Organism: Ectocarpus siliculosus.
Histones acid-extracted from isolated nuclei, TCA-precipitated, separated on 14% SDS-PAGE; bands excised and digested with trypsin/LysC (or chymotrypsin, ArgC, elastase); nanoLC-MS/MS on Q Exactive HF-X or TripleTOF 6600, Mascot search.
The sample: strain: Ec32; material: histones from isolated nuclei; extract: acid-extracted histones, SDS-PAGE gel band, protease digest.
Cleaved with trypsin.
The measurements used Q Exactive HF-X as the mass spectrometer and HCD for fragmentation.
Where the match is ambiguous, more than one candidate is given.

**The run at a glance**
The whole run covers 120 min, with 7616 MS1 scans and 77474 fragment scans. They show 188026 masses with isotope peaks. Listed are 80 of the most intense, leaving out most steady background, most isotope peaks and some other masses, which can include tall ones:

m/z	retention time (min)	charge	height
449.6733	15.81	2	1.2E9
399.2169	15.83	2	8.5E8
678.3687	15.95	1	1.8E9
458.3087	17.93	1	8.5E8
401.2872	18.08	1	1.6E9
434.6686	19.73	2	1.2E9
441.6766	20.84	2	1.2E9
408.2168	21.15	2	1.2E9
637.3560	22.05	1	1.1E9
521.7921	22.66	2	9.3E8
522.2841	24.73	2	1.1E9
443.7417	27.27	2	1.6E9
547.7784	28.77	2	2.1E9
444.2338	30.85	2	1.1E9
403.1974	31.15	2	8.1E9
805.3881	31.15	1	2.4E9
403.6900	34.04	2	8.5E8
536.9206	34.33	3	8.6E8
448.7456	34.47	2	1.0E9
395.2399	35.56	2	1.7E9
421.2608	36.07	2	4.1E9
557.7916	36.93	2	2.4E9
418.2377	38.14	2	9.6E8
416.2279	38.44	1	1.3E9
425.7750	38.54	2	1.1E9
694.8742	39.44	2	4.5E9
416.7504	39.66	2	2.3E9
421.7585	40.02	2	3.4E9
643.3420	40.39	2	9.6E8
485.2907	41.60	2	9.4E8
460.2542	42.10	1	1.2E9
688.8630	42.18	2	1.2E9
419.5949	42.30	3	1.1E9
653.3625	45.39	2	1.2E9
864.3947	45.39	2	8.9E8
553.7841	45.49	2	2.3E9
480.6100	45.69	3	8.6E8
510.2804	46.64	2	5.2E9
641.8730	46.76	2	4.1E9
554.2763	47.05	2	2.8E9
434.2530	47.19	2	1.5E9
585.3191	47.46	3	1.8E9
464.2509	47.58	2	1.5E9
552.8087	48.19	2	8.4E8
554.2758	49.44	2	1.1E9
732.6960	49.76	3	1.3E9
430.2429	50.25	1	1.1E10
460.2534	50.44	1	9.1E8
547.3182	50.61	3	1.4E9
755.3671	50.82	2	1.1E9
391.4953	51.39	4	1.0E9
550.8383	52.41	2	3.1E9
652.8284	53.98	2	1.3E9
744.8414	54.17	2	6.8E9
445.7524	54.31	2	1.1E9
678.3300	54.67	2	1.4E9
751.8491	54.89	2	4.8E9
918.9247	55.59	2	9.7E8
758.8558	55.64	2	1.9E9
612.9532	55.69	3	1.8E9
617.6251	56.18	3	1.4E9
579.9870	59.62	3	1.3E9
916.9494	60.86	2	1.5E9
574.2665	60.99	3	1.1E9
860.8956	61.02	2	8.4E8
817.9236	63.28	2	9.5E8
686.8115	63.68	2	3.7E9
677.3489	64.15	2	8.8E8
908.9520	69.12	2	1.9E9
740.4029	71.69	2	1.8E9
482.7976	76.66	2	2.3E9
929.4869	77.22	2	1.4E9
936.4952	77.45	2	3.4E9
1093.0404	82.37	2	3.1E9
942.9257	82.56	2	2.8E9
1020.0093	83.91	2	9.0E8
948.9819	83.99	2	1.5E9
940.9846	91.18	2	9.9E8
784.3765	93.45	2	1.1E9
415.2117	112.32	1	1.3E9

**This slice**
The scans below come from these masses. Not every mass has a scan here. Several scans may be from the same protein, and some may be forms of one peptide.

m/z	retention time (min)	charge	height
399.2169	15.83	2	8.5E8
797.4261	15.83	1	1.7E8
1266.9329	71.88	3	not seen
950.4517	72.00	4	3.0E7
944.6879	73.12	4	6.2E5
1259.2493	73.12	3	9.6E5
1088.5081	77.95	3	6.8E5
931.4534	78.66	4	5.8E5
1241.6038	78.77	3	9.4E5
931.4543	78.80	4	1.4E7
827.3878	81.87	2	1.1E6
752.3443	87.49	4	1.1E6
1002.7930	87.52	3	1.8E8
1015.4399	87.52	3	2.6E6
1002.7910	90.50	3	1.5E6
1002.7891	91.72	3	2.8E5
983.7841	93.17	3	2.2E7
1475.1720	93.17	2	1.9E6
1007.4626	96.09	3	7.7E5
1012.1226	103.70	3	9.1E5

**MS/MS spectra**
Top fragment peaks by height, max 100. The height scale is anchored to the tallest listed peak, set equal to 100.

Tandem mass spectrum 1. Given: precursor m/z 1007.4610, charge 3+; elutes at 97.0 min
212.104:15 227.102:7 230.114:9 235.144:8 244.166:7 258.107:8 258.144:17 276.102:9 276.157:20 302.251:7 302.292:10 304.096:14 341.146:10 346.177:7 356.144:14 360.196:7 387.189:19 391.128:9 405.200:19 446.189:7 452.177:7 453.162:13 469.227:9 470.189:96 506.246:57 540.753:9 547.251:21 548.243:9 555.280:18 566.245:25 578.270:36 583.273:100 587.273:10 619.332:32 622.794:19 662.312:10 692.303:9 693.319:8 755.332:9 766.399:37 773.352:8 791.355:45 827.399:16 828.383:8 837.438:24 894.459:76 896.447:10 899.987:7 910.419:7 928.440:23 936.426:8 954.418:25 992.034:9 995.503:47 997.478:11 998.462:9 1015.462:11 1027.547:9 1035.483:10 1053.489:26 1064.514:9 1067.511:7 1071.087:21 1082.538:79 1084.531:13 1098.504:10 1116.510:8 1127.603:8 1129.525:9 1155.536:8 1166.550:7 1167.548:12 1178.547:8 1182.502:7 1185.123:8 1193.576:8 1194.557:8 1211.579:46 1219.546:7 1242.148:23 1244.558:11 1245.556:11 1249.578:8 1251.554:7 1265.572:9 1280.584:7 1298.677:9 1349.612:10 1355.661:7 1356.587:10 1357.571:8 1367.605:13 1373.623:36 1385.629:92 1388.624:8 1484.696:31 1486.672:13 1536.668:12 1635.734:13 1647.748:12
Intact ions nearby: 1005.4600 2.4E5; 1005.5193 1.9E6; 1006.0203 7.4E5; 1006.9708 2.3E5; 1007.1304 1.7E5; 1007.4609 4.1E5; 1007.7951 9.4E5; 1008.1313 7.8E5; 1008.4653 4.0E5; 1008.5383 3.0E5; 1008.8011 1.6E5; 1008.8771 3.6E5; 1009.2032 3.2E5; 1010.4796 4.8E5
Suggested sequence: NPEEIPFTSTGAEYVC[Propionamide]ESTGAFLTEEK
How sure: good, 90%
Fragment ions: 583.273 [b5]; 470.189 [b4]; 1385.629 [y12]; 1082.538 [y10]; 894.459 [y8]; 506.246 [y4]; 995.503 [y9]; 1211.579 [y11]; 766.399 [y6]; 1373.623 [b13]; 619.332 [y5]; 1484.696 [y13]; 566.245 [b5-NH3]; 837.438 [y7]; 928.440 [b8]; 276.157 [y2]; 387.189 [y3-H2O]; 405.200 [y3]; 555.280 [a5]; 258.144 [y2-H2O]; 827.399 [b7]; 212.104 [b2]; 304.096 [internal C[Propionamide]E]; 356.144 [internal PEE]; 453.162 [b4-NH3]; 1367.605 [y12-H2O]; 1635.734 [b15]; 1536.668 [b14]; 1647.748 [y14]; 997.478 [b9-H2O]; 1015.462 [b9]; 662.312 [b6-H2O]; 341.146 [b3]; 1098.504 [b10-H2O]; 1356.587 [b13-NH3]; 998.462 [b9-NH3]; 469.227 [internal PEEI]; 391.128 [internal C[Propionamide]ES]; 1064.514 [y10-H2O]; 230.114 [internal TGA]; 276.102 [internal C[Propionamide]E-CO]; 258.107 [internal GAE]; 693.319 [y12²⁺]; 1155.536 [b11-H2O]; 1116.510 [b10]; 1193.576 [y11-H2O]; 1194.557 [y11-NH3]; 346.177 [internal PFT]; 227.102 [internal PE]; 1219.546 [y22²⁺]; 452.177 [b4-H2O]; 910.419 [b8-H2O]

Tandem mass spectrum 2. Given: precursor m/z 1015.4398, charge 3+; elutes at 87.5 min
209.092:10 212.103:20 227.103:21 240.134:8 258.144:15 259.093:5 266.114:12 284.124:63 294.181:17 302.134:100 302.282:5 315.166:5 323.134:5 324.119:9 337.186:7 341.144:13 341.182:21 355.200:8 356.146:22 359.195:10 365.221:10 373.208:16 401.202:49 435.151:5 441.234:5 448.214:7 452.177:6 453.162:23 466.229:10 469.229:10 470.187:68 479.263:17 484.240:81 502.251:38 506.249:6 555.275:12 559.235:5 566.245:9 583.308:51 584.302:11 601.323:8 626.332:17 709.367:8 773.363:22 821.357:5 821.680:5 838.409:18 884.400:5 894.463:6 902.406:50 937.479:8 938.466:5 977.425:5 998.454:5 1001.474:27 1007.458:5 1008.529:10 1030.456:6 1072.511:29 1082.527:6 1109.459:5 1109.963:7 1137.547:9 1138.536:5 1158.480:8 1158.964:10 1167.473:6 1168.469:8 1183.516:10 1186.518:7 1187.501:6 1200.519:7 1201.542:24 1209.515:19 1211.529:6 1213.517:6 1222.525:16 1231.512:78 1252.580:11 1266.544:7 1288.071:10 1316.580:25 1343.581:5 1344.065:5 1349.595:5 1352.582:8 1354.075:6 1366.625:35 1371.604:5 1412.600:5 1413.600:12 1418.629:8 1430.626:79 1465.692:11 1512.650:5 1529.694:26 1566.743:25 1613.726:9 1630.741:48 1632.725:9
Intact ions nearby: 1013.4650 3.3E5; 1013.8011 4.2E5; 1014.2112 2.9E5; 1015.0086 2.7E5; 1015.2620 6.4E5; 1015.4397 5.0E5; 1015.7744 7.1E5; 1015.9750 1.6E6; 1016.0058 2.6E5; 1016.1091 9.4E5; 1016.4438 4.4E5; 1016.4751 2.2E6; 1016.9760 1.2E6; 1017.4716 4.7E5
Suggested sequence: NPEEIPFTSTGAEYVC[Carbamidomethyl]ESTGAFLTEEK, carrying a calcium ion in place of two protons (+37.947 Da) at an undetermined site
How sure: tentative, 40%
Lower-ranked matches: anything else, tentative, 60%
Fragment ions: 1231.512 [y22²⁺]; 470.187 [b4]; 453.162 [b4-NH3]; 212.103 [b2]; 1222.525 [y22-H2O²⁺]; 258.144 [y2-H2O]; 341.144 [b3]; 1288.071 [y23²⁺]; 324.119 [b3-NH3]; 566.245 [b5-NH3]; 601.323 [y5-H2O]; 1352.582 [y24²⁺]; 1109.963 [y20²⁺ iso1]; 894.463 [y8]; 506.249 [y4]; 1082.527 [y10]; 452.177 [b4-H2O]; 998.454 [b9-NH3]; 323.134 [b3-H2O]; 1343.581 [y24-H2O²⁺]; 1109.459 [y20²⁺]; 1344.065 [y24-NH3²⁺]; 1371.604 [y12]; 977.425 [y26³⁺]

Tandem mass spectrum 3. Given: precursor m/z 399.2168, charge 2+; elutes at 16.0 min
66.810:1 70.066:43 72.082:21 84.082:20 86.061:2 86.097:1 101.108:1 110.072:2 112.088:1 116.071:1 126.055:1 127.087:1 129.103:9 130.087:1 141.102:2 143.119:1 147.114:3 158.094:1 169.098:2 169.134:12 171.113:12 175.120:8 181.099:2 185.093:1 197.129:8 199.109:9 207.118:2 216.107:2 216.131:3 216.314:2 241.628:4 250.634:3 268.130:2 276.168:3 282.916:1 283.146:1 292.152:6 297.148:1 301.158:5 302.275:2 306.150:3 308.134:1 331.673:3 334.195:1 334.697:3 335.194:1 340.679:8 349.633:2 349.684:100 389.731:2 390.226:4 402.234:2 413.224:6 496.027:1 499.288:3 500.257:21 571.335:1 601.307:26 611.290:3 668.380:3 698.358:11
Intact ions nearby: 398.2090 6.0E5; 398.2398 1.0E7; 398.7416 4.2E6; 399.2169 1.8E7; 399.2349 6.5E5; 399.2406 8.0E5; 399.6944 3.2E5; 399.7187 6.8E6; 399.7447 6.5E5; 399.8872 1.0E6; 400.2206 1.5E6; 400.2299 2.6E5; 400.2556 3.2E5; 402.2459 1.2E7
Suggested sequence: VPTSHTR
How sure: firm, 99%
Fragment ions: 349.684 [y6²⁺]; 70.066 [imm. P]; 601.307 [y5]; 72.082 [imm. V]; 500.257 [y4]; 169.134 [a2]; 171.113 [internal PT-CO]; 698.358 [y6]; 199.109 [internal PT]; 340.679 [y6-H2O²⁺]; 197.129 [b2]; 175.120 [y1]; 292.152 [y5-H2O²⁺]; 413.224 [y3]; 301.158 [y5²⁺]; 241.628 [y4-H2O²⁺]; 276.168 [y2]; 250.634 [y4²⁺]; 110.072 [imm. H]; 181.099 [internal PT-H2O]; 158.094 [y1-NH3]; 112.088 [imm. R-NH3]

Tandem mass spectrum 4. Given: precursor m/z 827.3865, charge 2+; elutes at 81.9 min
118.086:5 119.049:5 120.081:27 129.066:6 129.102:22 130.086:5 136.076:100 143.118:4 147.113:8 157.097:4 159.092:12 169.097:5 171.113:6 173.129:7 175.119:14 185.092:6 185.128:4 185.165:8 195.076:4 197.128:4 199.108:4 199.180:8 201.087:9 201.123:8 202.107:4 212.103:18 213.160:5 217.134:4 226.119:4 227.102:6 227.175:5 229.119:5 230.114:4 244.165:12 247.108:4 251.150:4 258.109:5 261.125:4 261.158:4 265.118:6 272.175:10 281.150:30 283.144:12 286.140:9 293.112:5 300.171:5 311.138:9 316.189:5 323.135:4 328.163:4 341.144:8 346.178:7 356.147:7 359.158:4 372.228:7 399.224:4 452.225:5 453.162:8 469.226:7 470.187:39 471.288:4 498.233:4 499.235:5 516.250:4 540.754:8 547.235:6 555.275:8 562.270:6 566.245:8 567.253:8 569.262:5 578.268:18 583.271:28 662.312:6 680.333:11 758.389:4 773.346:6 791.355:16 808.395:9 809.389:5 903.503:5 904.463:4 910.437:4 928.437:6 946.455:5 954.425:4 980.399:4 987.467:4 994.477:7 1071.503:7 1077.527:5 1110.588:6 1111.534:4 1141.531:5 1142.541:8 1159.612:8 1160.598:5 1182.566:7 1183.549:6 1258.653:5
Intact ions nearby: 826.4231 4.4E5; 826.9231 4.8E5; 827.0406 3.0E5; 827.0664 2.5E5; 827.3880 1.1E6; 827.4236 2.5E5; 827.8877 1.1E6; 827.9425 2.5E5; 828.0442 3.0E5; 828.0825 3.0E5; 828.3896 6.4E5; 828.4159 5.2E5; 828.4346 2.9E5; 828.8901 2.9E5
Against scan 1, this peptide measures about 1366.60 Da lighter. Recurring here: scan 1's b2, b3, b4, b5 and b8. Shifted by that mass: scan 1's y14 to 281.150 (y2 here).
Suggested sequence: NPEEIPFTSTGAEYV
How sure: firm, 99%
Fragment ions: 136.076 [imm. Y]; 470.187 [b4]; 281.150 [y2]; 583.271 [b5]; 120.081 [imm. F]; 212.103 [b2]; 680.333 [b6]; 341.144 [b3]; 566.245 [b5-NH3]; 453.162 [b4-NH3]; 555.275 [a5]; 469.226 [internal PEEI]; 356.147 [internal PEE]; 1071.503 [y10]; 346.178 [internal PFT]; 662.312 [b6-H2O]; 928.437 [b8]; 809.389 [b7-H2O]; 258.109 [internal GAE]; 118.086 [y1]; 359.158 [internal TGAE]; 195.076 [b2-NH3]; 910.437 [b8-H2O]; 230.114 [internal TGA]; 323.135 [b3-H2O]; 328.163 [internal PFT-H2O]

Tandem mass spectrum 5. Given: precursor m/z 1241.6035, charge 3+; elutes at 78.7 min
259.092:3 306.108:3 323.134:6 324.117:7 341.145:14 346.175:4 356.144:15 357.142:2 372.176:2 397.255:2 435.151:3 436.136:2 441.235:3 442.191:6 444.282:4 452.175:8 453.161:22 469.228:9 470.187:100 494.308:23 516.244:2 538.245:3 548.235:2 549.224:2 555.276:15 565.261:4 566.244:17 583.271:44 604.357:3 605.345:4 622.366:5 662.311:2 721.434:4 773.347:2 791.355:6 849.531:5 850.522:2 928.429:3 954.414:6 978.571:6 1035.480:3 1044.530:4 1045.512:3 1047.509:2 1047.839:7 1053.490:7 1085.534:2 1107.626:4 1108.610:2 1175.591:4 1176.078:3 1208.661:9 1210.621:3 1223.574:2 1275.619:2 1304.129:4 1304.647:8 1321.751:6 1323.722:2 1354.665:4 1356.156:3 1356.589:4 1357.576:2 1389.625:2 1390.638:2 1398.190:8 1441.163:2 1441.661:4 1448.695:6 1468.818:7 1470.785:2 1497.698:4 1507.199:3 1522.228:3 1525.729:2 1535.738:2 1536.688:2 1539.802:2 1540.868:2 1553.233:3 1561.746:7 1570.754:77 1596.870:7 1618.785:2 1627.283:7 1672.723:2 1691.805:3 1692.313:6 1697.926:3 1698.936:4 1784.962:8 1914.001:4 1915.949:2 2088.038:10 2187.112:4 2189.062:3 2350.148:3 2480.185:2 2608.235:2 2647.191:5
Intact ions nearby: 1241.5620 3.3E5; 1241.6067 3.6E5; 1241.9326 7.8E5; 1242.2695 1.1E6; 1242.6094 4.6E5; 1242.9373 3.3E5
Relative to scan 1, this peptide measures about 702.43 Da heavier. Recurring here: that scan's b3, b4, b5, b8 and b14. Moved by the same mass: that scan's y2 to 978.571 (y8 here), y3 to 1107.626 (y9 here), y4 to 1208.661 (y10 here), y5 to 1321.751 (y11 here), y6 to 1468.818 (y12 here).
Suggested sequence: NPEEIPFTSTGAEYVC[Propionamide]ESTGAFLTEEKVQPHLK
How sure: good, 90%
Fragment ions: 470.187 [b4]; 1570.754 [y28²⁺]; 583.271 [b5]; 494.308 [y4]; 453.161 [b4-NH3]; 566.244 [b5-NH3]; 555.276 [a5]; 356.144 [internal PEE]; 341.145 [b3]; 2088.038 [y18]; 1208.661 [y10]; 469.228 [internal PEEI]; 1398.190 [y25²⁺]; 452.175 [b4-H2O]; 1784.962 [y16]; 1561.746 [y28-H2O²⁺]; 1468.818 [y12]; 1596.870 [y14]; 324.117 [b3-NH3]; 1627.283 [y29²⁺]; 442.191 [a4]; 323.134 [b3-H2O]; 1692.313 [y30²⁺ iso1]; 1448.695 [y26²⁺]; 978.571 [y8]; 1321.751 [y11]; 622.366 [y5]; 849.531 [y7]; 565.261 [b5-H2O]; 1304.129 [y23²⁺]; 1175.591 [y20²⁺]; 2187.112 [y19]; 605.345 [y5-NH3]; 1044.530 [y18²⁺]; 346.175 [internal PFT]; 1107.626 [y9]; 1914.001 [y17]; 1356.589 [b13-NH3]; 721.434 [y6]; 1698.936 [y15 iso1]; 1354.665 [y24²⁺]; 259.092 [internal EE]; 1697.926 [y15]; 2350.148 [y20]; 1522.228 [y27²⁺]; 1691.805 [y30²⁺]; 928.429 [b8]; 1618.785 [y29-NH3²⁺]; 372.176 [internal EEI]; 1536.688 [b14]; 397.255 [y3]; 1085.534 [y19-NH3²⁺]; 1275.619 [y22²⁺]; 662.311 [b6-H2O]

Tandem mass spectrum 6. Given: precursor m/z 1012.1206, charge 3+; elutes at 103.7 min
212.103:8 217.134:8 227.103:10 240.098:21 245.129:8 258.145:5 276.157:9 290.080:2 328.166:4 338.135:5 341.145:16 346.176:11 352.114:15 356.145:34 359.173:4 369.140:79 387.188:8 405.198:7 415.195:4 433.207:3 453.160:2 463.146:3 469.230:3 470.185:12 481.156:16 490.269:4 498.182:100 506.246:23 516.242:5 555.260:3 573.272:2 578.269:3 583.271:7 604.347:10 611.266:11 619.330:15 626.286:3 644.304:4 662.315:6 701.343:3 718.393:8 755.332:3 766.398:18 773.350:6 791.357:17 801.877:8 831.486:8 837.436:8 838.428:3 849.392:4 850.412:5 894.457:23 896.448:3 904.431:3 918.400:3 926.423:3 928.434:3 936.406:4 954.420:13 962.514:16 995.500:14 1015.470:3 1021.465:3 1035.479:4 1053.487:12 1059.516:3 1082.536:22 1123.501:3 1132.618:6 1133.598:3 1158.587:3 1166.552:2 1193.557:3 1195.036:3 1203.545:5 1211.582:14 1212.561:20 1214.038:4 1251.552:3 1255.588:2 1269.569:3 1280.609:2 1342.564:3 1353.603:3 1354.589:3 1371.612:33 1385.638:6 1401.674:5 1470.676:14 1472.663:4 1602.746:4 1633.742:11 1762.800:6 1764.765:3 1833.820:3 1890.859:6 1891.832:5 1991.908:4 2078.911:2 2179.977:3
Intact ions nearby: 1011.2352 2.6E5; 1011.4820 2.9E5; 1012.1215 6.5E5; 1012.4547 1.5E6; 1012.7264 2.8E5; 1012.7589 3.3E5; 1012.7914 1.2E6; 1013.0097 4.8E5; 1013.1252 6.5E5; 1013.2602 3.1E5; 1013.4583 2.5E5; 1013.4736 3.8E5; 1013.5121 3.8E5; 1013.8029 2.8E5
Relative to scan 1, this peptide measures about 13.98 Da heavier. Shared peaks include that scan's y4, y5, y6, y7, y8, y9, y10 and y11.
Suggested sequence: [Formyl]-NPEEIPFTSTGAEYVC[Carbamidomethyl]ESTGAFLTEEK
How sure: good, 85%
Lower-ranked matches: anything else, speculative, 15%
Fragment ions: 498.182 [b4]; 369.140 [b3]; 356.145 [internal PEE]; 1371.612 [y12]; 894.457 [y8]; 506.246 [y4]; 1082.536 [y10]; 240.098 [b2]; 1212.561 [y22²⁺]; 766.398 [y6]; 341.145 [a3]; 481.156 [b4-NH3]; 352.114 [b3-NH3]; 619.330 [y5]; 1211.582 [y11]; 995.500 [y9]; 1470.676 [y13]; 470.185 [a4]; 1633.742 [y14]; 346.176 [internal PFT]; 611.266 [b5]; 227.103 [internal PE]; 276.157 [y2]; 387.188 [y3-H2O]; 837.436 [y7]; 212.103 [a2]; 245.129 [internal PF]; 217.134 [internal PF-CO]; 405.198 [y3]; 583.271 [a5]; 1890.859 [y17]; 1762.800 [y15]; 338.135 [internal PEE-H2O]; 1203.545 [y22-H2O²⁺]; 258.145 [y2-H2O]; 328.166 [internal PFT-H2O]; 1991.908 [y18]; 433.207 [internal PFTS]; 1353.603 [y12-H2O]; 469.230 [internal PEEI]; 1354.589 [y12-NH3]; 2179.977 [y20]; 1833.820 [y16]; 2078.911 [y19]; 290.080 [internal C[Carbamidomethyl]E]

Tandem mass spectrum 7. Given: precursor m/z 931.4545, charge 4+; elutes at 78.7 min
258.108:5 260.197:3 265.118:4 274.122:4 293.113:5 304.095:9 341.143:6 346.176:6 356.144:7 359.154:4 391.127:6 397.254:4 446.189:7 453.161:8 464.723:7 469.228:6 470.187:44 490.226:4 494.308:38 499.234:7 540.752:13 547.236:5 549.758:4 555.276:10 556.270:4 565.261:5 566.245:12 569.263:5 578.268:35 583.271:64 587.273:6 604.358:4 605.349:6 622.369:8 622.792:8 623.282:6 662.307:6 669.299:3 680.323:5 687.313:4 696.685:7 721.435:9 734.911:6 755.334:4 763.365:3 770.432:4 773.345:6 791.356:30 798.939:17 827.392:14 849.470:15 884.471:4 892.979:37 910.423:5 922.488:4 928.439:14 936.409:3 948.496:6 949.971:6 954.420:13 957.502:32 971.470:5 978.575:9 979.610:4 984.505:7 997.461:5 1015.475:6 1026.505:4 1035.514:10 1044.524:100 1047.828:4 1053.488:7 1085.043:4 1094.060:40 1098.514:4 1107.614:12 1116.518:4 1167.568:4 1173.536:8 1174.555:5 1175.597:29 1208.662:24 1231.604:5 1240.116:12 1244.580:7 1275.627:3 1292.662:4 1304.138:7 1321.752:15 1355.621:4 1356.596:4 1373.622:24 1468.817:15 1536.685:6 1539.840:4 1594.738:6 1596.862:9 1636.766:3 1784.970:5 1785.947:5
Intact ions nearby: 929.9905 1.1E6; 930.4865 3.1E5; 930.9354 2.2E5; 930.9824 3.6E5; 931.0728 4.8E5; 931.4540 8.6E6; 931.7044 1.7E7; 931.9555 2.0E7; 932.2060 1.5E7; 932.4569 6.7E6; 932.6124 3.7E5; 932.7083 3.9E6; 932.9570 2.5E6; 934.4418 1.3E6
The same neutral mass as scan 5, at another charge and at about the same time. The peaks in common include that scan's y11, y12, y14, y16, y18²⁺, y20²⁺, y22²⁺ and y23²⁺.
Suggested sequence: NPEEIPFTSTGAEYVC[Propionamide]ESTGAFLTEEKVQPHLK
How sure: fair, 70%
Lower-ranked matches: PNEEIPFTSTGAEYVC[Propionamide]ESTGAFLTEEKVQPHLK, speculative, 20%
Fragment ions (top candidate): 1044.524 [y18²⁺]; 583.271 [b5]; 470.187 [b4]; 1094.060 [y19²⁺]; 494.308 [y4]; 892.979 [y16²⁺]; 957.502 [y17²⁺]; 1175.597 [y20²⁺]; 1373.622 [b13]; 1208.662 [y10]; 798.939 [y14²⁺]; 1321.752 [y11]; 849.470 [y15²⁺]; 1468.817 [y12]; 827.392 [b7]; 928.439 [b8]; 1240.116 [y21²⁺]; 566.245 [b5-NH3]; 1107.614 [y9]; 555.276 [a5]; 1035.514 [y18-H2O²⁺]; 1596.862 [y14]; 978.575 [y8]; 721.435 [y6]; 304.095 [internal C[Propionamide]E]; 453.161 [b4-NH3]; 1173.536 [b11]; 622.369 [y5]; 1244.580 [b12]; 1304.138 [y23²⁺]; 696.685 [y18³⁺]; 356.144 [internal PEE]; 341.143 [b3]; 1536.685 [b14]; 346.176 [internal PFT]; 948.496 [y17-H2O²⁺]; 469.228 [internal PEEI]; 662.307 [b6-H2O]; 391.127 [internal C[Propionamide]ES]; 734.911 [y12²⁺]; 1015.475 [b9]; 997.461 [b9-H2O]; 565.261 [b5-H2O]; 680.323 [b6]; 910.423 [b8-H2O]; 258.108 [internal GAE]; 293.113 [internal EY]; 1784.970 [y16]; 1231.604 [y21-NH3²⁺]; 359.154 [internal TGAE]; 1539.840 [y13]; 1116.518 [b10]; 397.254 [y3]; 274.122 [internal VC[Propionamide]]; 1098.514 [b10-H2O]; 265.118 [internal EY-CO]; 1356.596 [b13-NH3]; 770.432 [y13²⁺]; 1085.043 [y19-H2O²⁺]; 884.471 [y16-NH3²⁺]; 1355.621 [b13-H2O]; 1275.627 [y22²⁺]; 260.197 [y2]

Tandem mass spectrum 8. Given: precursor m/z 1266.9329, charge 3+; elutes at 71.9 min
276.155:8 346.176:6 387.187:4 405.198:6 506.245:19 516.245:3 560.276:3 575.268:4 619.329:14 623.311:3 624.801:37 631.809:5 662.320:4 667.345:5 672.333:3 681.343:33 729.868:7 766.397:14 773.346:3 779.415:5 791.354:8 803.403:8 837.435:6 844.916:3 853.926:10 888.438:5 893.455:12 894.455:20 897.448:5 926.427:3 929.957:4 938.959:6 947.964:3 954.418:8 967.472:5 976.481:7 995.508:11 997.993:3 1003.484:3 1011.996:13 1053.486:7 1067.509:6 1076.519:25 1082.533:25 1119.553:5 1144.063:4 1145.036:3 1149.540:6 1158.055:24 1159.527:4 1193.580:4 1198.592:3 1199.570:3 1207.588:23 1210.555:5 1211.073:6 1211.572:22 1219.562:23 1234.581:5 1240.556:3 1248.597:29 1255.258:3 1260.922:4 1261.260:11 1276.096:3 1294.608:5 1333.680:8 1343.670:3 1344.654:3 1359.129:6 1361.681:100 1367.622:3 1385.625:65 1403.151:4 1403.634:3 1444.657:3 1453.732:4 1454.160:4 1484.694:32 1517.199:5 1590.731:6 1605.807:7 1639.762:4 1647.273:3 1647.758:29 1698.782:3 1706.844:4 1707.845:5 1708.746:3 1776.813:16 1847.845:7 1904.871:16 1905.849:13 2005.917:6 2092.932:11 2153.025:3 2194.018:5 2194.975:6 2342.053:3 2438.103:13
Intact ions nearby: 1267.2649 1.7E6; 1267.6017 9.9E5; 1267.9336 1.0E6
Relative to scan 1, this peptide measures about 778.42 Da heavier. Recurring here: that scan's y8, y9, y10, y11, y12, y13, y14 and y22²⁺. Shifted by that mass: scan 1's b3 to 1119.553 (b10 here), b4 to 1248.597 (b11 here), b5 to 1361.681 (b12 here), b7 to 1605.807 (b14 here), b8 to 1706.844 (b15 here).
Suggested sequence: VPTSHTRNPEEIPFTSTGAEYVC[Propionamide]ESTGAFLTEEK
How sure: good, 90%
Fragment ions: 1361.681 [b12]; 1385.625 [y12]; 624.801 [b11²⁺]; 681.343 [b12²⁺]; 1484.694 [y13]; 1647.758 [y14]; 1248.597 [b11]; 1076.519 [b20²⁺]; 1082.533 [y10]; 1158.055 [b21²⁺]; 1219.562 [y22²⁺]; 1207.588 [b22²⁺]; 1211.572 [y11]; 894.455 [y8]; 506.245 [y4]; 1904.871 [y17]; 1776.813 [y15]; 766.397 [y6]; 619.329 [y5]; 2438.103 [y22]; 1011.996 [b19²⁺]; 893.455 [b8]; 995.508 [y9]; 1261.260 [parent-NH3³⁺]; 2092.932 [y19]; 853.926 [b15²⁺]; 803.403 [b14²⁺]; 1333.680 [a12]; 276.155 [y2]; 729.868 [b13²⁺]; 1605.807 [b14]; 976.481 [b18²⁺]; 1847.845 [y16]; 1359.129 [b24²⁺]; 346.176 [internal PFT]; 2005.917 [y18]; 405.198 [y3]; 1067.509 [b20-H2O²⁺]; 1149.540 [b21-NH3²⁺]; 938.959 [b17-H2O²⁺]; 837.435 [y7]; 1590.731 [b29²⁺]; 1210.555 [y22-H2O²⁺]; 1119.553 [b10]; 1294.608 [b23²⁺]; 779.415 [b7]; 888.438 [b16-H2O²⁺]; 1707.845 [b15 iso1]; 967.472 [b18-H2O²⁺]; 1517.199 [b28²⁺]; 897.448 [b16²⁺]; 1260.922 [parent-H2O³⁺]; 1706.844 [b15]; 387.187 [y3-H2O]; 844.916 [b15-H2O²⁺]; 1344.654 [b12-NH3]; 1367.622 [y12-H2O]; 1647.273 [b30²⁺]; 947.964 [b17²⁺]; 560.276 [b10²⁺]; 1444.657 [b26-NH3²⁺]; 1003.484 [b19-NH3²⁺]; 623.311 [b6]; 672.333 [b12-H2O²⁺]; 1698.782 [y30-H2O²⁺]; 1276.096 [y23²⁺]; 1343.670 [b12-H2O]

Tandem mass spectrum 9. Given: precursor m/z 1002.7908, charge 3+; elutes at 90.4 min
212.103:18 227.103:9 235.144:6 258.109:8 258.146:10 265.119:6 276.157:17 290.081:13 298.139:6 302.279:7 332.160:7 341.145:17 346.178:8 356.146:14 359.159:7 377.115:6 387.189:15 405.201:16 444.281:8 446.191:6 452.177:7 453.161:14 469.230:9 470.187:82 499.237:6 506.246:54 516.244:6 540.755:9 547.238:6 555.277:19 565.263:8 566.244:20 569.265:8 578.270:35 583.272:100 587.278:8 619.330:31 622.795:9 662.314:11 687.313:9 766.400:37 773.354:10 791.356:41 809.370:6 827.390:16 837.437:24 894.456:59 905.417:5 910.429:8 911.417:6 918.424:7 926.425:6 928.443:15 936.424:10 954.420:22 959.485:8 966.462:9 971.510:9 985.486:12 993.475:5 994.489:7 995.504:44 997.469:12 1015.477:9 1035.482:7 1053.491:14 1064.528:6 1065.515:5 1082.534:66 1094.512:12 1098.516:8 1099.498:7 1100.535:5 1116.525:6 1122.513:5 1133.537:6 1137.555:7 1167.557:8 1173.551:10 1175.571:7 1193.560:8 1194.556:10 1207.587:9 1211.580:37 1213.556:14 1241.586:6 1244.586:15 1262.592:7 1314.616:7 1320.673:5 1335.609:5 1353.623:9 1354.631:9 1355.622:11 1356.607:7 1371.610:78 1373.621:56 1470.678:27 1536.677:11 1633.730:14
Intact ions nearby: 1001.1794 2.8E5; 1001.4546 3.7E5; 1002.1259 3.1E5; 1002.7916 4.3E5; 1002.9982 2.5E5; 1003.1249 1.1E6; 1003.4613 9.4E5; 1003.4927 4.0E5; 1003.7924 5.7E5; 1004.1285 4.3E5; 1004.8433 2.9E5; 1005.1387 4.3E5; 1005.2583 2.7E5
Relative to scan 1, this peptide measures about 14.01 Da lighter. Recurring here: that scan's y4, y5, y6, y7, y8, y9, y10 and y11. Shifted by that mass: that scan's y12 to 1371.610, y13 to 1470.678, y14 to 1633.730.
Suggested sequence: NPEEIPFTSTGAEYVC[Carbamidomethyl]ESTGAFLTEEK
How sure: firm, 99%
Fragment ions: 583.272 [b5]; 470.187 [b4]; 1371.610 [y12]; 1082.534 [y10]; 894.456 [y8]; 1373.621 [b13]; 506.246 [y4]; 995.504 [y9]; 1211.580 [y11]; 766.400 [y6]; 619.330 [y5]; 1470.678 [y13]; 837.437 [y7]; 566.244 [b5-NH3]; 555.277 [a5]; 212.103 [b2]; 341.145 [b3]; 276.157 [y2]; 827.390 [b7]; 405.201 [y3]; 928.443 [b8]; 387.189 [y3-H2O]; 1244.586 [b12]; 1633.730 [y14]; 356.146 [internal PEE]; 453.161 [b4-NH3]; 290.081 [internal C[Carbamidomethyl]E]; 997.469 [b9-H2O]; 1536.677 [b14]; 1355.622 [b13-H2O]; 662.314 [b6-H2O]; 1194.556 [y11-NH3]; 1173.551 [b11]; 258.146 [y2-H2O]; 469.230 [internal PEEI]; 1015.477 [b9]; 227.103 [internal PE]; 346.178 [internal PFT]; 565.263 [b5-H2O]; 1098.516 [b10-H2O]; 1193.560 [y11-H2O]; 910.429 [b8-H2O]; 258.109 [internal GAE]; 359.159 [internal TGAE]; 1099.498 [b10-NH3]; 452.177 [b4-H2O]; 1356.607 [b13-NH3]; 1064.528 [y10-H2O]; 377.115 [internal C[Carbamidomethyl]ES]; 911.417 [b8-NH3]; 1116.525 [b10]; 1065.515 [y10-NH3]

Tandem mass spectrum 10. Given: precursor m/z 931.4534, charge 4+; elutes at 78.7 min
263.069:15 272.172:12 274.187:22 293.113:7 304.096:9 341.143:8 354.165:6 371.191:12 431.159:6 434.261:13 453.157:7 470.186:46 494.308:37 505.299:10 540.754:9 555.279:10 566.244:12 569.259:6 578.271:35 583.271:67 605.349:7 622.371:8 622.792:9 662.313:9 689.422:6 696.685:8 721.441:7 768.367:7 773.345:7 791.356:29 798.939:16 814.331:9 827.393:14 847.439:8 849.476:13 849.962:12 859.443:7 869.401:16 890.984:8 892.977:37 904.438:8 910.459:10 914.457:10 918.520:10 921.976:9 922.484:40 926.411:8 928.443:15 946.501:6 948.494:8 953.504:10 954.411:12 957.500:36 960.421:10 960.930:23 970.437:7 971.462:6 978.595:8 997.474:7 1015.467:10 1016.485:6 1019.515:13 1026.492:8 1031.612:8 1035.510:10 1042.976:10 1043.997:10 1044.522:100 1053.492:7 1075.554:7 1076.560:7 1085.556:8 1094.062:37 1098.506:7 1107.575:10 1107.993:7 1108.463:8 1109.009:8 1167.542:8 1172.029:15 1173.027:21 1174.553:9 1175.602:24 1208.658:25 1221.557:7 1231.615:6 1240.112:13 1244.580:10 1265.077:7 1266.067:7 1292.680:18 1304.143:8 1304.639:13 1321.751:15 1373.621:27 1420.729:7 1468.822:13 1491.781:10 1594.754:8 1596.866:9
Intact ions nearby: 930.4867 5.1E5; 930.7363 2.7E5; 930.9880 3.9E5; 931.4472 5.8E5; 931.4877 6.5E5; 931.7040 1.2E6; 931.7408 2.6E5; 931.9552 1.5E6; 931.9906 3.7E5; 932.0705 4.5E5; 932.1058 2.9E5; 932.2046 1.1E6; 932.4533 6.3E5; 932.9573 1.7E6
The same neutral mass as scan 5, in a different charge state and at about the same time. Recurring here: scan 5's y6, y10, y11, y12, y14, y18²⁺, y20²⁺ and y23²⁺.
Suggested sequence: NPEEIPFTSTGAEYVC[Propionamide]ESTGAFLTEEKVQPHLK
How sure: good, 90%
Fragment ions: 1044.522 [y18²⁺]; 583.271 [b5]; 470.186 [b4]; 1094.062 [y19²⁺]; 494.308 [y4]; 892.977 [y16²⁺]; 957.500 [y17²⁺]; 1373.621 [b13]; 1208.658 [y10]; 1175.602 [y20²⁺]; 798.939 [y14²⁺]; 928.443 [b8]; 1321.751 [y11]; 827.393 [b7]; 1240.112 [y21²⁺]; 1304.639 [y23²⁺ iso1]; 1468.822 [y12]; 849.476 [y15²⁺]; 566.244 [b5-NH3]; 1015.467 [b9]; 1035.510 [y18-H2O²⁺]; 1244.580 [b12]; 555.279 [a5]; 1596.866 [y14]; 662.313 [b6-H2O]; 304.096 [internal C[Propionamide]E]; 622.371 [y5]; 696.685 [y18³⁺]; 341.143 [b3]; 1085.556 [y19-NH3²⁺]; 1304.143 [y23²⁺]; 948.494 [y17-H2O²⁺]; 1098.506 [b10-H2O]; 721.441 [y6]; 453.157 [b4-NH3]; 605.349 [y5-NH3]; 293.113 [internal EY]; 997.474 [b9-H2O]; 1231.615 [y21-NH3²⁺]

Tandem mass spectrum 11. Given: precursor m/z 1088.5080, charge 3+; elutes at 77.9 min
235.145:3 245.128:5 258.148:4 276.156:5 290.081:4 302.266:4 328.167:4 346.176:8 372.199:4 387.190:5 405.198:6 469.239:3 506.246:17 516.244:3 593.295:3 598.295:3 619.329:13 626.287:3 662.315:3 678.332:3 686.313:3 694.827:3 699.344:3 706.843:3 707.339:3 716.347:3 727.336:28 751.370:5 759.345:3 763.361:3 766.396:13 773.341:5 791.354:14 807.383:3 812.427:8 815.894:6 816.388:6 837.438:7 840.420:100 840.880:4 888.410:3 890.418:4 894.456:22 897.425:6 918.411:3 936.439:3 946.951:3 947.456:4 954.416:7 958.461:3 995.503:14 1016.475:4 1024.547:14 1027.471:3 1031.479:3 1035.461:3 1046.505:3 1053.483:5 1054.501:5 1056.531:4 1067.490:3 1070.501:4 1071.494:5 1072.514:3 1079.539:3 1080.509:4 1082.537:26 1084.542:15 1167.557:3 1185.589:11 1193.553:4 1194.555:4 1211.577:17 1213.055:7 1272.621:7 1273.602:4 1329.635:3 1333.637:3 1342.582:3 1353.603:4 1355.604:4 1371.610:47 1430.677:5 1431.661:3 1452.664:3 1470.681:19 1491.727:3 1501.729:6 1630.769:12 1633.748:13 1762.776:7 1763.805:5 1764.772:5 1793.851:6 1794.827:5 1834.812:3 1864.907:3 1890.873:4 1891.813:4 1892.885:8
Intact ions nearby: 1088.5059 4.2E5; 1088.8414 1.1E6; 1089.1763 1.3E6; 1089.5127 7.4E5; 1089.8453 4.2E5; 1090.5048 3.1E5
Relative to scan 9, the neutral mass is about 257.15 Da heavier. Shared peaks include that scan's y7, y8, y9, y10, y11, y12, y13 and y14. Shifted by that mass: scan 9's b3 to 598.295 (b5 here), b4 to 727.336 (b6 here), b5 to 840.420 (b7 here), b7 to 1084.542 (b9 here), b8 to 1185.589 (b10 here).
Suggested sequence: TRNPEEIPFTSTGAEYVC[Carbamidomethyl]ESTGAFLTEEK
How sure: firm, 99%
Fragment ions: 840.420 [b7]; 1371.610 [y12]; 727.336 [b6]; 1082.537 [y10]; 894.456 [y8]; 1470.681 [y13]; 506.246 [y4]; 1211.577 [y11]; 1084.542 [b9]; 995.503 [y9]; 1633.748 [y14]; 619.329 [y5]; 766.396 [y6]; 1630.769 [b15]; 1185.589 [b10]; 812.427 [a7]; 346.176 [internal PFT]; 1892.885 [b17]; 837.438 [y7]; 1272.621 [b11]; 1762.776 [y15]; 1501.729 [b14]; 816.388 [b15²⁺ iso1]; 1793.851 [b16]; 405.198 [y3]; 897.425 [b16²⁺]; 815.894 [b15²⁺]; 387.190 [y3-H2O]; 276.156 [y2]; 1430.677 [b13]; 245.128 [internal PF]; 751.370 [b14²⁺]; 1194.555 [y11-NH3]; 947.456 [b17²⁺ iso1]; 1353.603 [y12-H2O]; 290.081 [internal C[Carbamidomethyl]E]; 258.148 [y2-H2O]; 372.199 [b3]; 328.167 [internal PFT-H2O]; 707.339 [b13-NH3²⁺]; 686.313 [y12²⁺]; 598.295 [b5]; 678.332 [b12-H2O²⁺]; 469.239 [b8²⁺]; 1452.664 [y13-H2O]; 706.843 [b13-H2O²⁺]; 1864.907 [a17]; 593.295 [b10²⁺]; 888.410 [b16-H2O²⁺]; 946.951 [b17²⁺]; 699.344 [a6]; 807.383 [b15-NH3²⁺]

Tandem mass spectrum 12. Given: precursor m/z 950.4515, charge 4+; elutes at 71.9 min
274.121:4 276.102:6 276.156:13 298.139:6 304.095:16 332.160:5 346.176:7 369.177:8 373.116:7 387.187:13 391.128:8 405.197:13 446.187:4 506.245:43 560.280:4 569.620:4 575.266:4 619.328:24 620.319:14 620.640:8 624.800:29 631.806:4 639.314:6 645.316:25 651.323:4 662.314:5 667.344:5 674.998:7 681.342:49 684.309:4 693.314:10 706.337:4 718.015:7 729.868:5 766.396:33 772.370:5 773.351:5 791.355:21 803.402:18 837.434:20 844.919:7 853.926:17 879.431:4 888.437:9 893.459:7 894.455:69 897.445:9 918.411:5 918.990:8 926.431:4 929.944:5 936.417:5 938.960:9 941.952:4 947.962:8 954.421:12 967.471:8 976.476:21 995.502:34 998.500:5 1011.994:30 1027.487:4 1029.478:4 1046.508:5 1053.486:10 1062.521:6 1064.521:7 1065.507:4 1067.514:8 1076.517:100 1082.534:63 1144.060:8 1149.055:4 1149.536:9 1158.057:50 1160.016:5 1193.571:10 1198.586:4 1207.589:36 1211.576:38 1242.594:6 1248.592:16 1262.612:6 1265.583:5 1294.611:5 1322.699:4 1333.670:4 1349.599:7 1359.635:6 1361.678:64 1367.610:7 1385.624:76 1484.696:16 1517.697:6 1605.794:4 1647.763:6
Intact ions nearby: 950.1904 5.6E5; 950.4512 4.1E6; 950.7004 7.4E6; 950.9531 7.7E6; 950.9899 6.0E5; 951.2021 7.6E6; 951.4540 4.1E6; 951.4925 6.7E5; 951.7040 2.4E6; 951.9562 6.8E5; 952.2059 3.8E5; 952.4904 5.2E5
The same neutral mass as scan 8, in a different charge state and at about the same time. The peaks in common include that scan's y7, y8, y9, y10, y11, y12, y13 and y14.
Suggested sequence: VPTSHTRNPEEIPFTSTGAEYVC[Propionamide]ESTGAFLTEEK
How sure: good, 90%
Fragment ions: 1076.517 [b20²⁺]; 1385.624 [y12]; 894.455 [y8]; 1361.678 [b12]; 1082.534 [y10]; 1158.057 [b21²⁺]; 681.342 [b12²⁺]; 506.245 [y4]; 1211.576 [y11]; 1207.589 [b22²⁺]; 995.502 [y9]; 766.396 [y6]; 1011.994 [b19²⁺]; 624.800 [b11²⁺]; 619.328 [y5]; 976.476 [b18²⁺]; 837.434 [y7]; 803.402 [b14²⁺]; 853.926 [b15²⁺]; 1484.696 [y13]; 304.095 [internal C[Propionamide]E]; 1248.592 [b11]; 405.197 [y3]; 276.156 [y2]; 387.187 [y3-H2O]; 693.314 [y12²⁺]; 1193.571 [y11-H2O]; 888.437 [b16-H2O²⁺]; 897.445 [b16²⁺]; 1149.536 [b21-NH3²⁺]; 938.960 [b17-H2O²⁺]; 967.471 [b18-H2O²⁺]; 947.962 [b17²⁺]; 391.128 [internal C[Propionamide]ES]; 1067.514 [b20-H2O²⁺]; 1367.610 [y12-H2O]; 1064.521 [y10-H2O]; 718.015 [b20³⁺]; 373.116 [internal C[Propionamide]ES-H2O]; 674.998 [b19³⁺]; 893.459 [b8]; 844.919 [b15-H2O²⁺]; 346.176 [internal PFT]; 1647.763 [y14]; 276.102 [internal C[Propionamide]E-CO]; 729.868 [b13²⁺]; 1294.611 [b23²⁺]; 772.370 [b21³⁺]; 1198.586 [b22-H2O²⁺]; 651.323 [b18³⁺]; 274.121 [internal VC[Propionamide]]; 684.309 [y12-H2O²⁺]; 560.280 [b10²⁺]; 569.620 [b15³⁺]; 1065.507 [y10-NH3]; 1605.794 [b14]

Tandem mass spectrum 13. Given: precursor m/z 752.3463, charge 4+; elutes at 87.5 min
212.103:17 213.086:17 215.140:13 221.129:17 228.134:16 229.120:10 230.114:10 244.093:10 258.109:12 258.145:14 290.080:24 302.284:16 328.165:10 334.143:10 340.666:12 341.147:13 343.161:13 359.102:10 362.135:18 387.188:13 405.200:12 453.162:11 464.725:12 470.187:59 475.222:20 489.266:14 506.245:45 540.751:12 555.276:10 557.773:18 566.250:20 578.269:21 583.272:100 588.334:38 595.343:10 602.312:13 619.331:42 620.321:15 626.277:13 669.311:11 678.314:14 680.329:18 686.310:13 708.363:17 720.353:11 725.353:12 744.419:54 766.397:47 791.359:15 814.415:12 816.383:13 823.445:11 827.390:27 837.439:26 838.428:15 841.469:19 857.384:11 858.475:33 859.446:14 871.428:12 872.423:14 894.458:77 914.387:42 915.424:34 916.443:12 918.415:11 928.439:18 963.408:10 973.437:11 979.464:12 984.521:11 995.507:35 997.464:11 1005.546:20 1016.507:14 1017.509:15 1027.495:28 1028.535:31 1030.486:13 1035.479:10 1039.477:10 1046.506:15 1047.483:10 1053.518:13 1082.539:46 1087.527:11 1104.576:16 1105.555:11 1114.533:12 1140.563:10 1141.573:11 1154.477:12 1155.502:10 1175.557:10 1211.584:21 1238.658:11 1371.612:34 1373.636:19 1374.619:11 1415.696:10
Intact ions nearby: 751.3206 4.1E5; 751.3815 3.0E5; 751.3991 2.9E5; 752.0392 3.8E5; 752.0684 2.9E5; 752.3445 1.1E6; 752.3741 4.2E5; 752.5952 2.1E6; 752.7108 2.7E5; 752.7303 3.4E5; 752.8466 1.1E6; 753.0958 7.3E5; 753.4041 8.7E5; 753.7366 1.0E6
Same neutral mass as scan 9, at another charge, but 3 min earlier. The peaks in common include scan 9's y5, y6, y7, y8, y9, y10, y11 and y12.
Suggested sequence: NPEEIPFTSTGAEYVC[Carbamidomethyl]ESTGAFLTEEK
How sure: firm, 99%
Fragment ions: 583.272 [b5]; 894.458 [y8]; 470.187 [b4]; 766.397 [y6]; 1082.539 [y10]; 506.245 [y4]; 619.331 [y5]; 995.507 [y9]; 1371.612 [y12]; 827.390 [b7]; 837.439 [y7]; 290.080 [internal C[Carbamidomethyl]E]; 1211.584 [y11]; 566.250 [b5-NH3]; 1373.636 [b13]; 928.439 [b8]; 680.329 [b6]; 212.103 [b2]; 258.145 [y2-H2O]; 341.147 [b3]; 602.312 [y5-NH3]; 686.310 [y12²⁺]; 387.188 [y3-H2O]; 215.140 [internal LT]; 405.200 [y3]; 258.109 [internal GAE]; 997.464 [b9-H2O]; 453.162 [b4-NH3]; 230.114 [internal TGA]; 1155.502 [y21-NH3²⁺]; 555.276 [a5]

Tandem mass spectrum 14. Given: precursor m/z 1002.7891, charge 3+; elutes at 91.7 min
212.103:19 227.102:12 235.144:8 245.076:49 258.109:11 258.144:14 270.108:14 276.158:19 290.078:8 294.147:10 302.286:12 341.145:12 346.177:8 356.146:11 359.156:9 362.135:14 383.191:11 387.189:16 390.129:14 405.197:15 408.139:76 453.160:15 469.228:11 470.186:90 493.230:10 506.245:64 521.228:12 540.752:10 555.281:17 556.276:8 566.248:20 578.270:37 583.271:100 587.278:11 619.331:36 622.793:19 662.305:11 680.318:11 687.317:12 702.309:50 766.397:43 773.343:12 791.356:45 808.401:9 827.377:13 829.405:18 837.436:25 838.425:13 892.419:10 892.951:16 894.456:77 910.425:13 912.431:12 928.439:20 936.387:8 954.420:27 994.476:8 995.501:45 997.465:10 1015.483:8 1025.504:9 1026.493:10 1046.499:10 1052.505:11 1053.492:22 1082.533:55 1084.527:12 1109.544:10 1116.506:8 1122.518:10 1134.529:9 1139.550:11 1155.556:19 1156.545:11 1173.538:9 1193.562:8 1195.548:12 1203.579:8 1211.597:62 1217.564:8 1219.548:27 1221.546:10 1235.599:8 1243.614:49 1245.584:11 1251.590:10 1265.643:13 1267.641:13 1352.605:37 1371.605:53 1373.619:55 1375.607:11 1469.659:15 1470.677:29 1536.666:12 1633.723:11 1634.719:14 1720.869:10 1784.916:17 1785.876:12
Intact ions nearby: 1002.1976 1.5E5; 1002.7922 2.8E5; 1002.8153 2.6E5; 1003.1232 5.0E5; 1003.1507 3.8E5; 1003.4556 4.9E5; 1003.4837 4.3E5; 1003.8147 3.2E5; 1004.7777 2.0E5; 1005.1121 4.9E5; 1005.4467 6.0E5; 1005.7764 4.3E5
Same precursor as scan 9. Shared peaks include scan 9's y6, y7, y8, y9, y10, y12, y13 and y14.
Suggested sequence: NPEEIPFTSTGAEYVC[Carbamidomethyl]ESTGAFLTEEK
How sure: firm, 99%
Fragment ions: 583.271 [b5]; 470.186 [b4]; 894.456 [y8]; 506.245 [y4]; 1082.533 [y10]; 1373.619 [b13]; 1371.605 [y12]; 995.501 [y9]; 766.397 [y6]; 619.331 [y5]; 1470.677 [y13]; 837.436 [y7]; 566.248 [b5-NH3]; 928.439 [b8]; 212.103 [b2]; 276.158 [y2]; 387.189 [y3-H2O]; 453.160 [b4-NH3]; 405.197 [y3]; 258.144 [y2-H2O]; 1634.719 [y14 iso1]; 910.425 [b8-H2O]; 341.145 [b3]; 227.102 [internal PE]; 1536.666 [b14]; 356.146 [internal PEE]; 258.109 [internal GAE]; 662.305 [b6-H2O]; 1633.723 [y14]; 469.228 [internal PEEI]; 680.318 [b6]; 997.465 [b9-H2O]; 1173.538 [b11]; 359.156 [internal TGAE]; 1015.483 [b9]; 346.177 [internal PFT]; 290.078 [internal C[Carbamidomethyl]E]; 1193.562 [y11-H2O]; 1116.506 [b10]

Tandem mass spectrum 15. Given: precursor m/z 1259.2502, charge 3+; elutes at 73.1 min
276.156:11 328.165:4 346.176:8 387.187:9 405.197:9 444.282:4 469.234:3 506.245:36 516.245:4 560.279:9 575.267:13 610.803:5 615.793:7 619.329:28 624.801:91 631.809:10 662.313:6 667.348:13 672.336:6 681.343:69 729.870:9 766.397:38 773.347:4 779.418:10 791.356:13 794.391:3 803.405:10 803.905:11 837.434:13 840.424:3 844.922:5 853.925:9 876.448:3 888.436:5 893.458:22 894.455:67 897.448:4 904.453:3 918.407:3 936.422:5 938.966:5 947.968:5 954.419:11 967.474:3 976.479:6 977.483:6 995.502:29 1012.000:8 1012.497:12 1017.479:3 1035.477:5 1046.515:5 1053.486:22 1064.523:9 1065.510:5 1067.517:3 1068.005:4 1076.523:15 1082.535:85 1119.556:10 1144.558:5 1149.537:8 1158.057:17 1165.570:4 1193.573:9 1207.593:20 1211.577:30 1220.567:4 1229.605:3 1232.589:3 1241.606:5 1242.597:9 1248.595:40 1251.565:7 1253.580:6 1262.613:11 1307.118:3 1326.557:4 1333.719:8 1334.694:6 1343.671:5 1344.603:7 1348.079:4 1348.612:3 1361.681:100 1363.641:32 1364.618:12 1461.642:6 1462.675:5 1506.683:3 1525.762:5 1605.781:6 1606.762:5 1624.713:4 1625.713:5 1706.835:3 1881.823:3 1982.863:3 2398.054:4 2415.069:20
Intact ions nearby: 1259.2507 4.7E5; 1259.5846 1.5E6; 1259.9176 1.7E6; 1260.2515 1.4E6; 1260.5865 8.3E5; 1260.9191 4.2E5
Compared with scan 8, the neutral mass is about 23.05 Da lighter. Shared peaks include scan 8's y4, y5, y6, y7, y8, y9, y10 and y11. Moved by the same mass: that scan's y13 to 1461.642, y14 to 1624.713, y17 to 1881.823, y18 to 1982.863, y22 to 2415.069.
Suggested sequence: VPTSHTRNPEEIPFTSTGAEYVC[Trioxidation]ESTGAFLTEEK
How sure: good, 90%
Fragment ions: 1361.681 [b12]; 624.801 [b11²⁺]; 1082.535 [y10]; 681.343 [b12²⁺]; 894.455 [y8]; 1248.595 [b11]; 766.397 [y6]; 506.245 [y4]; 1211.577 [y11]; 995.502 [y9]; 619.329 [y5]; 893.458 [b8]; 2415.069 [y22]; 1207.593 [b22²⁺]; 1158.057 [b21²⁺]; 1076.523 [b20²⁺]; 837.434 [y7]; 1012.497 [b19²⁺ iso1]; 803.905 [b14²⁺ iso1]; 276.156 [y2]; 803.405 [b14²⁺]; 779.418 [b7]; 1119.556 [b10]; 560.279 [b10²⁺]; 729.870 [b13²⁺]; 853.925 [b15²⁺]; 405.197 [y3]; 387.187 [y3-H2O]; 1193.573 [y11-H2O]; 1064.523 [y10-H2O]; 1012.000 [b19²⁺]; 1149.537 [b21-NH3²⁺]; 346.176 [internal PFT]; 615.793 [b11-H2O²⁺]; 977.483 [y9-H2O]; 1461.642 [y13]; 1253.580 [parent-NH3³⁺]; 976.479 [b18²⁺]; 672.336 [b12-H2O²⁺]; 1625.713 [y14 iso1]; 888.436 [b16-H2O²⁺]; 1065.510 [y10-NH3]; 844.922 [b15-H2O²⁺]; 938.966 [b17-H2O²⁺]; 947.968 [b17²⁺]; 1343.671 [b12-H2O]; 1624.713 [y14]; 1068.005 [b20-NH3²⁺]; 897.448 [b16²⁺]; 328.165 [internal PFT-H2O]; 1881.823 [y17]; 1067.517 [b20-H2O²⁺]; 1982.863 [y18]; 794.391 [b14-H2O²⁺]; 1706.835 [b15]; 967.474 [b18-H2O²⁺]

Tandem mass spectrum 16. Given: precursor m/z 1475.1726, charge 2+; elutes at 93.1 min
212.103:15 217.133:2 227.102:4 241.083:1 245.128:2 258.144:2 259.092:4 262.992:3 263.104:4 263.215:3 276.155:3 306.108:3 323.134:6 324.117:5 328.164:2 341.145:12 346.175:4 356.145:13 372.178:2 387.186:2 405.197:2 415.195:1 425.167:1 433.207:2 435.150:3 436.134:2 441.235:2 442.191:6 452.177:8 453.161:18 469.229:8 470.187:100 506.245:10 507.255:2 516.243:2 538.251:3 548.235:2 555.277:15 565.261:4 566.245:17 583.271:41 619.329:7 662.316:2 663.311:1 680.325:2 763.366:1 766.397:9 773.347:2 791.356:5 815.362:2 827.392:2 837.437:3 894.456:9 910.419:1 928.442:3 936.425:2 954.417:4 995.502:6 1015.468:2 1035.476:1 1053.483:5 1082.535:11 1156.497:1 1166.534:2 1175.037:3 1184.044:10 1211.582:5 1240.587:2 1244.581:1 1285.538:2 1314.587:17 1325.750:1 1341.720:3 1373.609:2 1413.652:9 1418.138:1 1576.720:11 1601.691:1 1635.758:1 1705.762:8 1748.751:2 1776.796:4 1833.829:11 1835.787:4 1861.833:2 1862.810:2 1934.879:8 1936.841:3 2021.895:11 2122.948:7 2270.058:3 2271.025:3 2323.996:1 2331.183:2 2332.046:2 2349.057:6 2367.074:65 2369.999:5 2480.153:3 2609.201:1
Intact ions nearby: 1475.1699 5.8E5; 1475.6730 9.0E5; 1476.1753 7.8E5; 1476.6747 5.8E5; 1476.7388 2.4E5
Compared with scan 14, this peptide measures about 57.01 Da lighter. Recurring here: scan 14's y3, y4, y5, y6, y7, y8, y9 and y10. Shifted by that mass: that scan's y12 to 1314.587, y13 to 1413.652, y14 to 1576.720.
Suggested sequence: NPEEIPFTSTGAEYVCESTGAFLTEEK
How sure: firm, 99%
Fragment ions: 470.187 [b4]; 2367.074 [y22]; 583.271 [b5]; 453.161 [b4-NH3]; 566.245 [b5-NH3]; 1314.587 [y12]; 212.103 [b2]; 555.277 [a5]; 356.145 [internal PEE]; 341.145 [b3]; 1576.720 [y14]; 1833.829 [y17]; 2021.895 [y19]; 1082.535 [y10]; 1184.044 [y22²⁺]; 506.245 [y4]; 766.397 [y6]; 894.456 [y8]; 1413.652 [y13]; 469.229 [internal PEEI]; 452.177 [b4-H2O]; 1705.762 [y15]; 1934.879 [y18]; 619.329 [y5]; 2122.948 [y20]; 323.134 [b3-H2O]; 2349.057 [y22-H2O]; 995.502 [y9]; 442.191 [a4]; 324.117 [b3-NH3]; 1211.582 [y11]; 227.102 [internal PE]; 565.261 [b5-H2O]; 1776.796 [y16]; 346.175 [internal PFT]; 259.092 [internal EE]; 2480.153 [y23]; 928.442 [b8]; 276.155 [y2]; 837.437 [y7]; 1936.841 [b18-H2O]; 1175.037 [y22-H2O²⁺]; 662.316 [b6-H2O]; 1240.587 [y23²⁺]; 387.186 [y3-H2O]; 680.325 [b6]; 827.392 [b7]; 405.197 [y3]; 245.128 [internal PF]; 1373.609 [b13]; 258.144 [y2-H2O]; 217.133 [internal PF-CO]; 328.164 [internal PFT-H2O]; 1015.468 [b9]; 433.207 [internal PFTS]; 372.178 [internal EEI]; 2609.201 [y24]; 241.083 [internal EE-H2O]; 1244.581 [b12]; 1635.758 [b15]; 1418.138 [y26²⁺]

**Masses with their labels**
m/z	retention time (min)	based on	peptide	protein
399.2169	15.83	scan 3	VPTSHTR	GAP
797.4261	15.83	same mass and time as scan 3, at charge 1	VPTSHTR	GAP
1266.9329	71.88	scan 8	VPTSHTRNPEEIPFTSTGAEYVC[Propionamide]ESTGAFLTEEK	GAP
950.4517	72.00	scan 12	VPTSHTRNPEEIPFTSTGAEYVC[Propionamide]ESTGAFLTEEK	GAP
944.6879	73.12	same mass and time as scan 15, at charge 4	VPTSHTRNPEEIPFTSTGAEYVC[Trioxidation]ESTGAFLTEEK	GAP
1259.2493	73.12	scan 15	VPTSHTRNPEEIPFTSTGAEYVC[Trioxidation]ESTGAFLTEEK	GAP
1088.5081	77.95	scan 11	TRNPEEIPFTSTGAEYVC[Carbamidomethyl]ESTGAFLTEEK	GAP
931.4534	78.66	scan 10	NPEEIPFTSTGAEYVC[Propionamide]ESTGAFLTEEKVQPHLK	GAP
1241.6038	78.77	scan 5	NPEEIPFTSTGAEYVC[Propionamide]ESTGAFLTEEKVQPHLK	GAP
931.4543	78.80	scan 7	NPEEIPFTSTGAEYVC[Propionamide]ESTGAFLTEEKVQPHLK (uncertain)	GAP, if the peptide is right
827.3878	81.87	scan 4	NPEEIPFTSTGAEYV	GAP
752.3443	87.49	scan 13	NPEEIPFTSTGAEYVC[Carbamidomethyl]ESTGAFLTEEK	GAP
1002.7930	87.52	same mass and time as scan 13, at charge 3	NPEEIPFTSTGAEYVC[Carbamidomethyl]ESTGAFLTEEK	GAP
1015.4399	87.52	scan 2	NPEEIPFTSTGAEYVC[Carbamidomethyl]ESTGAFLTEEK with a calcium ion in place of two protons (+37.947 Da) (unlocalised) (only a guess)	GAP, if the peptide is right
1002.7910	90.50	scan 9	NPEEIPFTSTGAEYVC[Carbamidomethyl]ESTGAFLTEEK	GAP
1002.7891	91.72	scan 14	NPEEIPFTSTGAEYVC[Carbamidomethyl]ESTGAFLTEEK	GAP
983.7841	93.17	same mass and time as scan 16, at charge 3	NPEEIPFTSTGAEYVCESTGAFLTEEK	GAP
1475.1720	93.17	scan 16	NPEEIPFTSTGAEYVCESTGAFLTEEK	GAP
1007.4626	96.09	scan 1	NPEEIPFTSTGAEYVC[Propionamide]ESTGAFLTEEK	GAP
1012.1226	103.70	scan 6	[Formyl]-NPEEIPFTSTGAEYVC[Carbamidomethyl]ESTGAFLTEEK	GAP

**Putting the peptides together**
- Scans 1, 3, 4, 5, 6, 8, 9, 10, 11, 12, 13, 14, 15 and 16: 6 peptides of Glyceraldehyde-3-phosphate dehydrogenase (GAP, D7FSU9). These scans cover residues 115-154 of its 385 residues. Scans 2 and 7 may belong here too.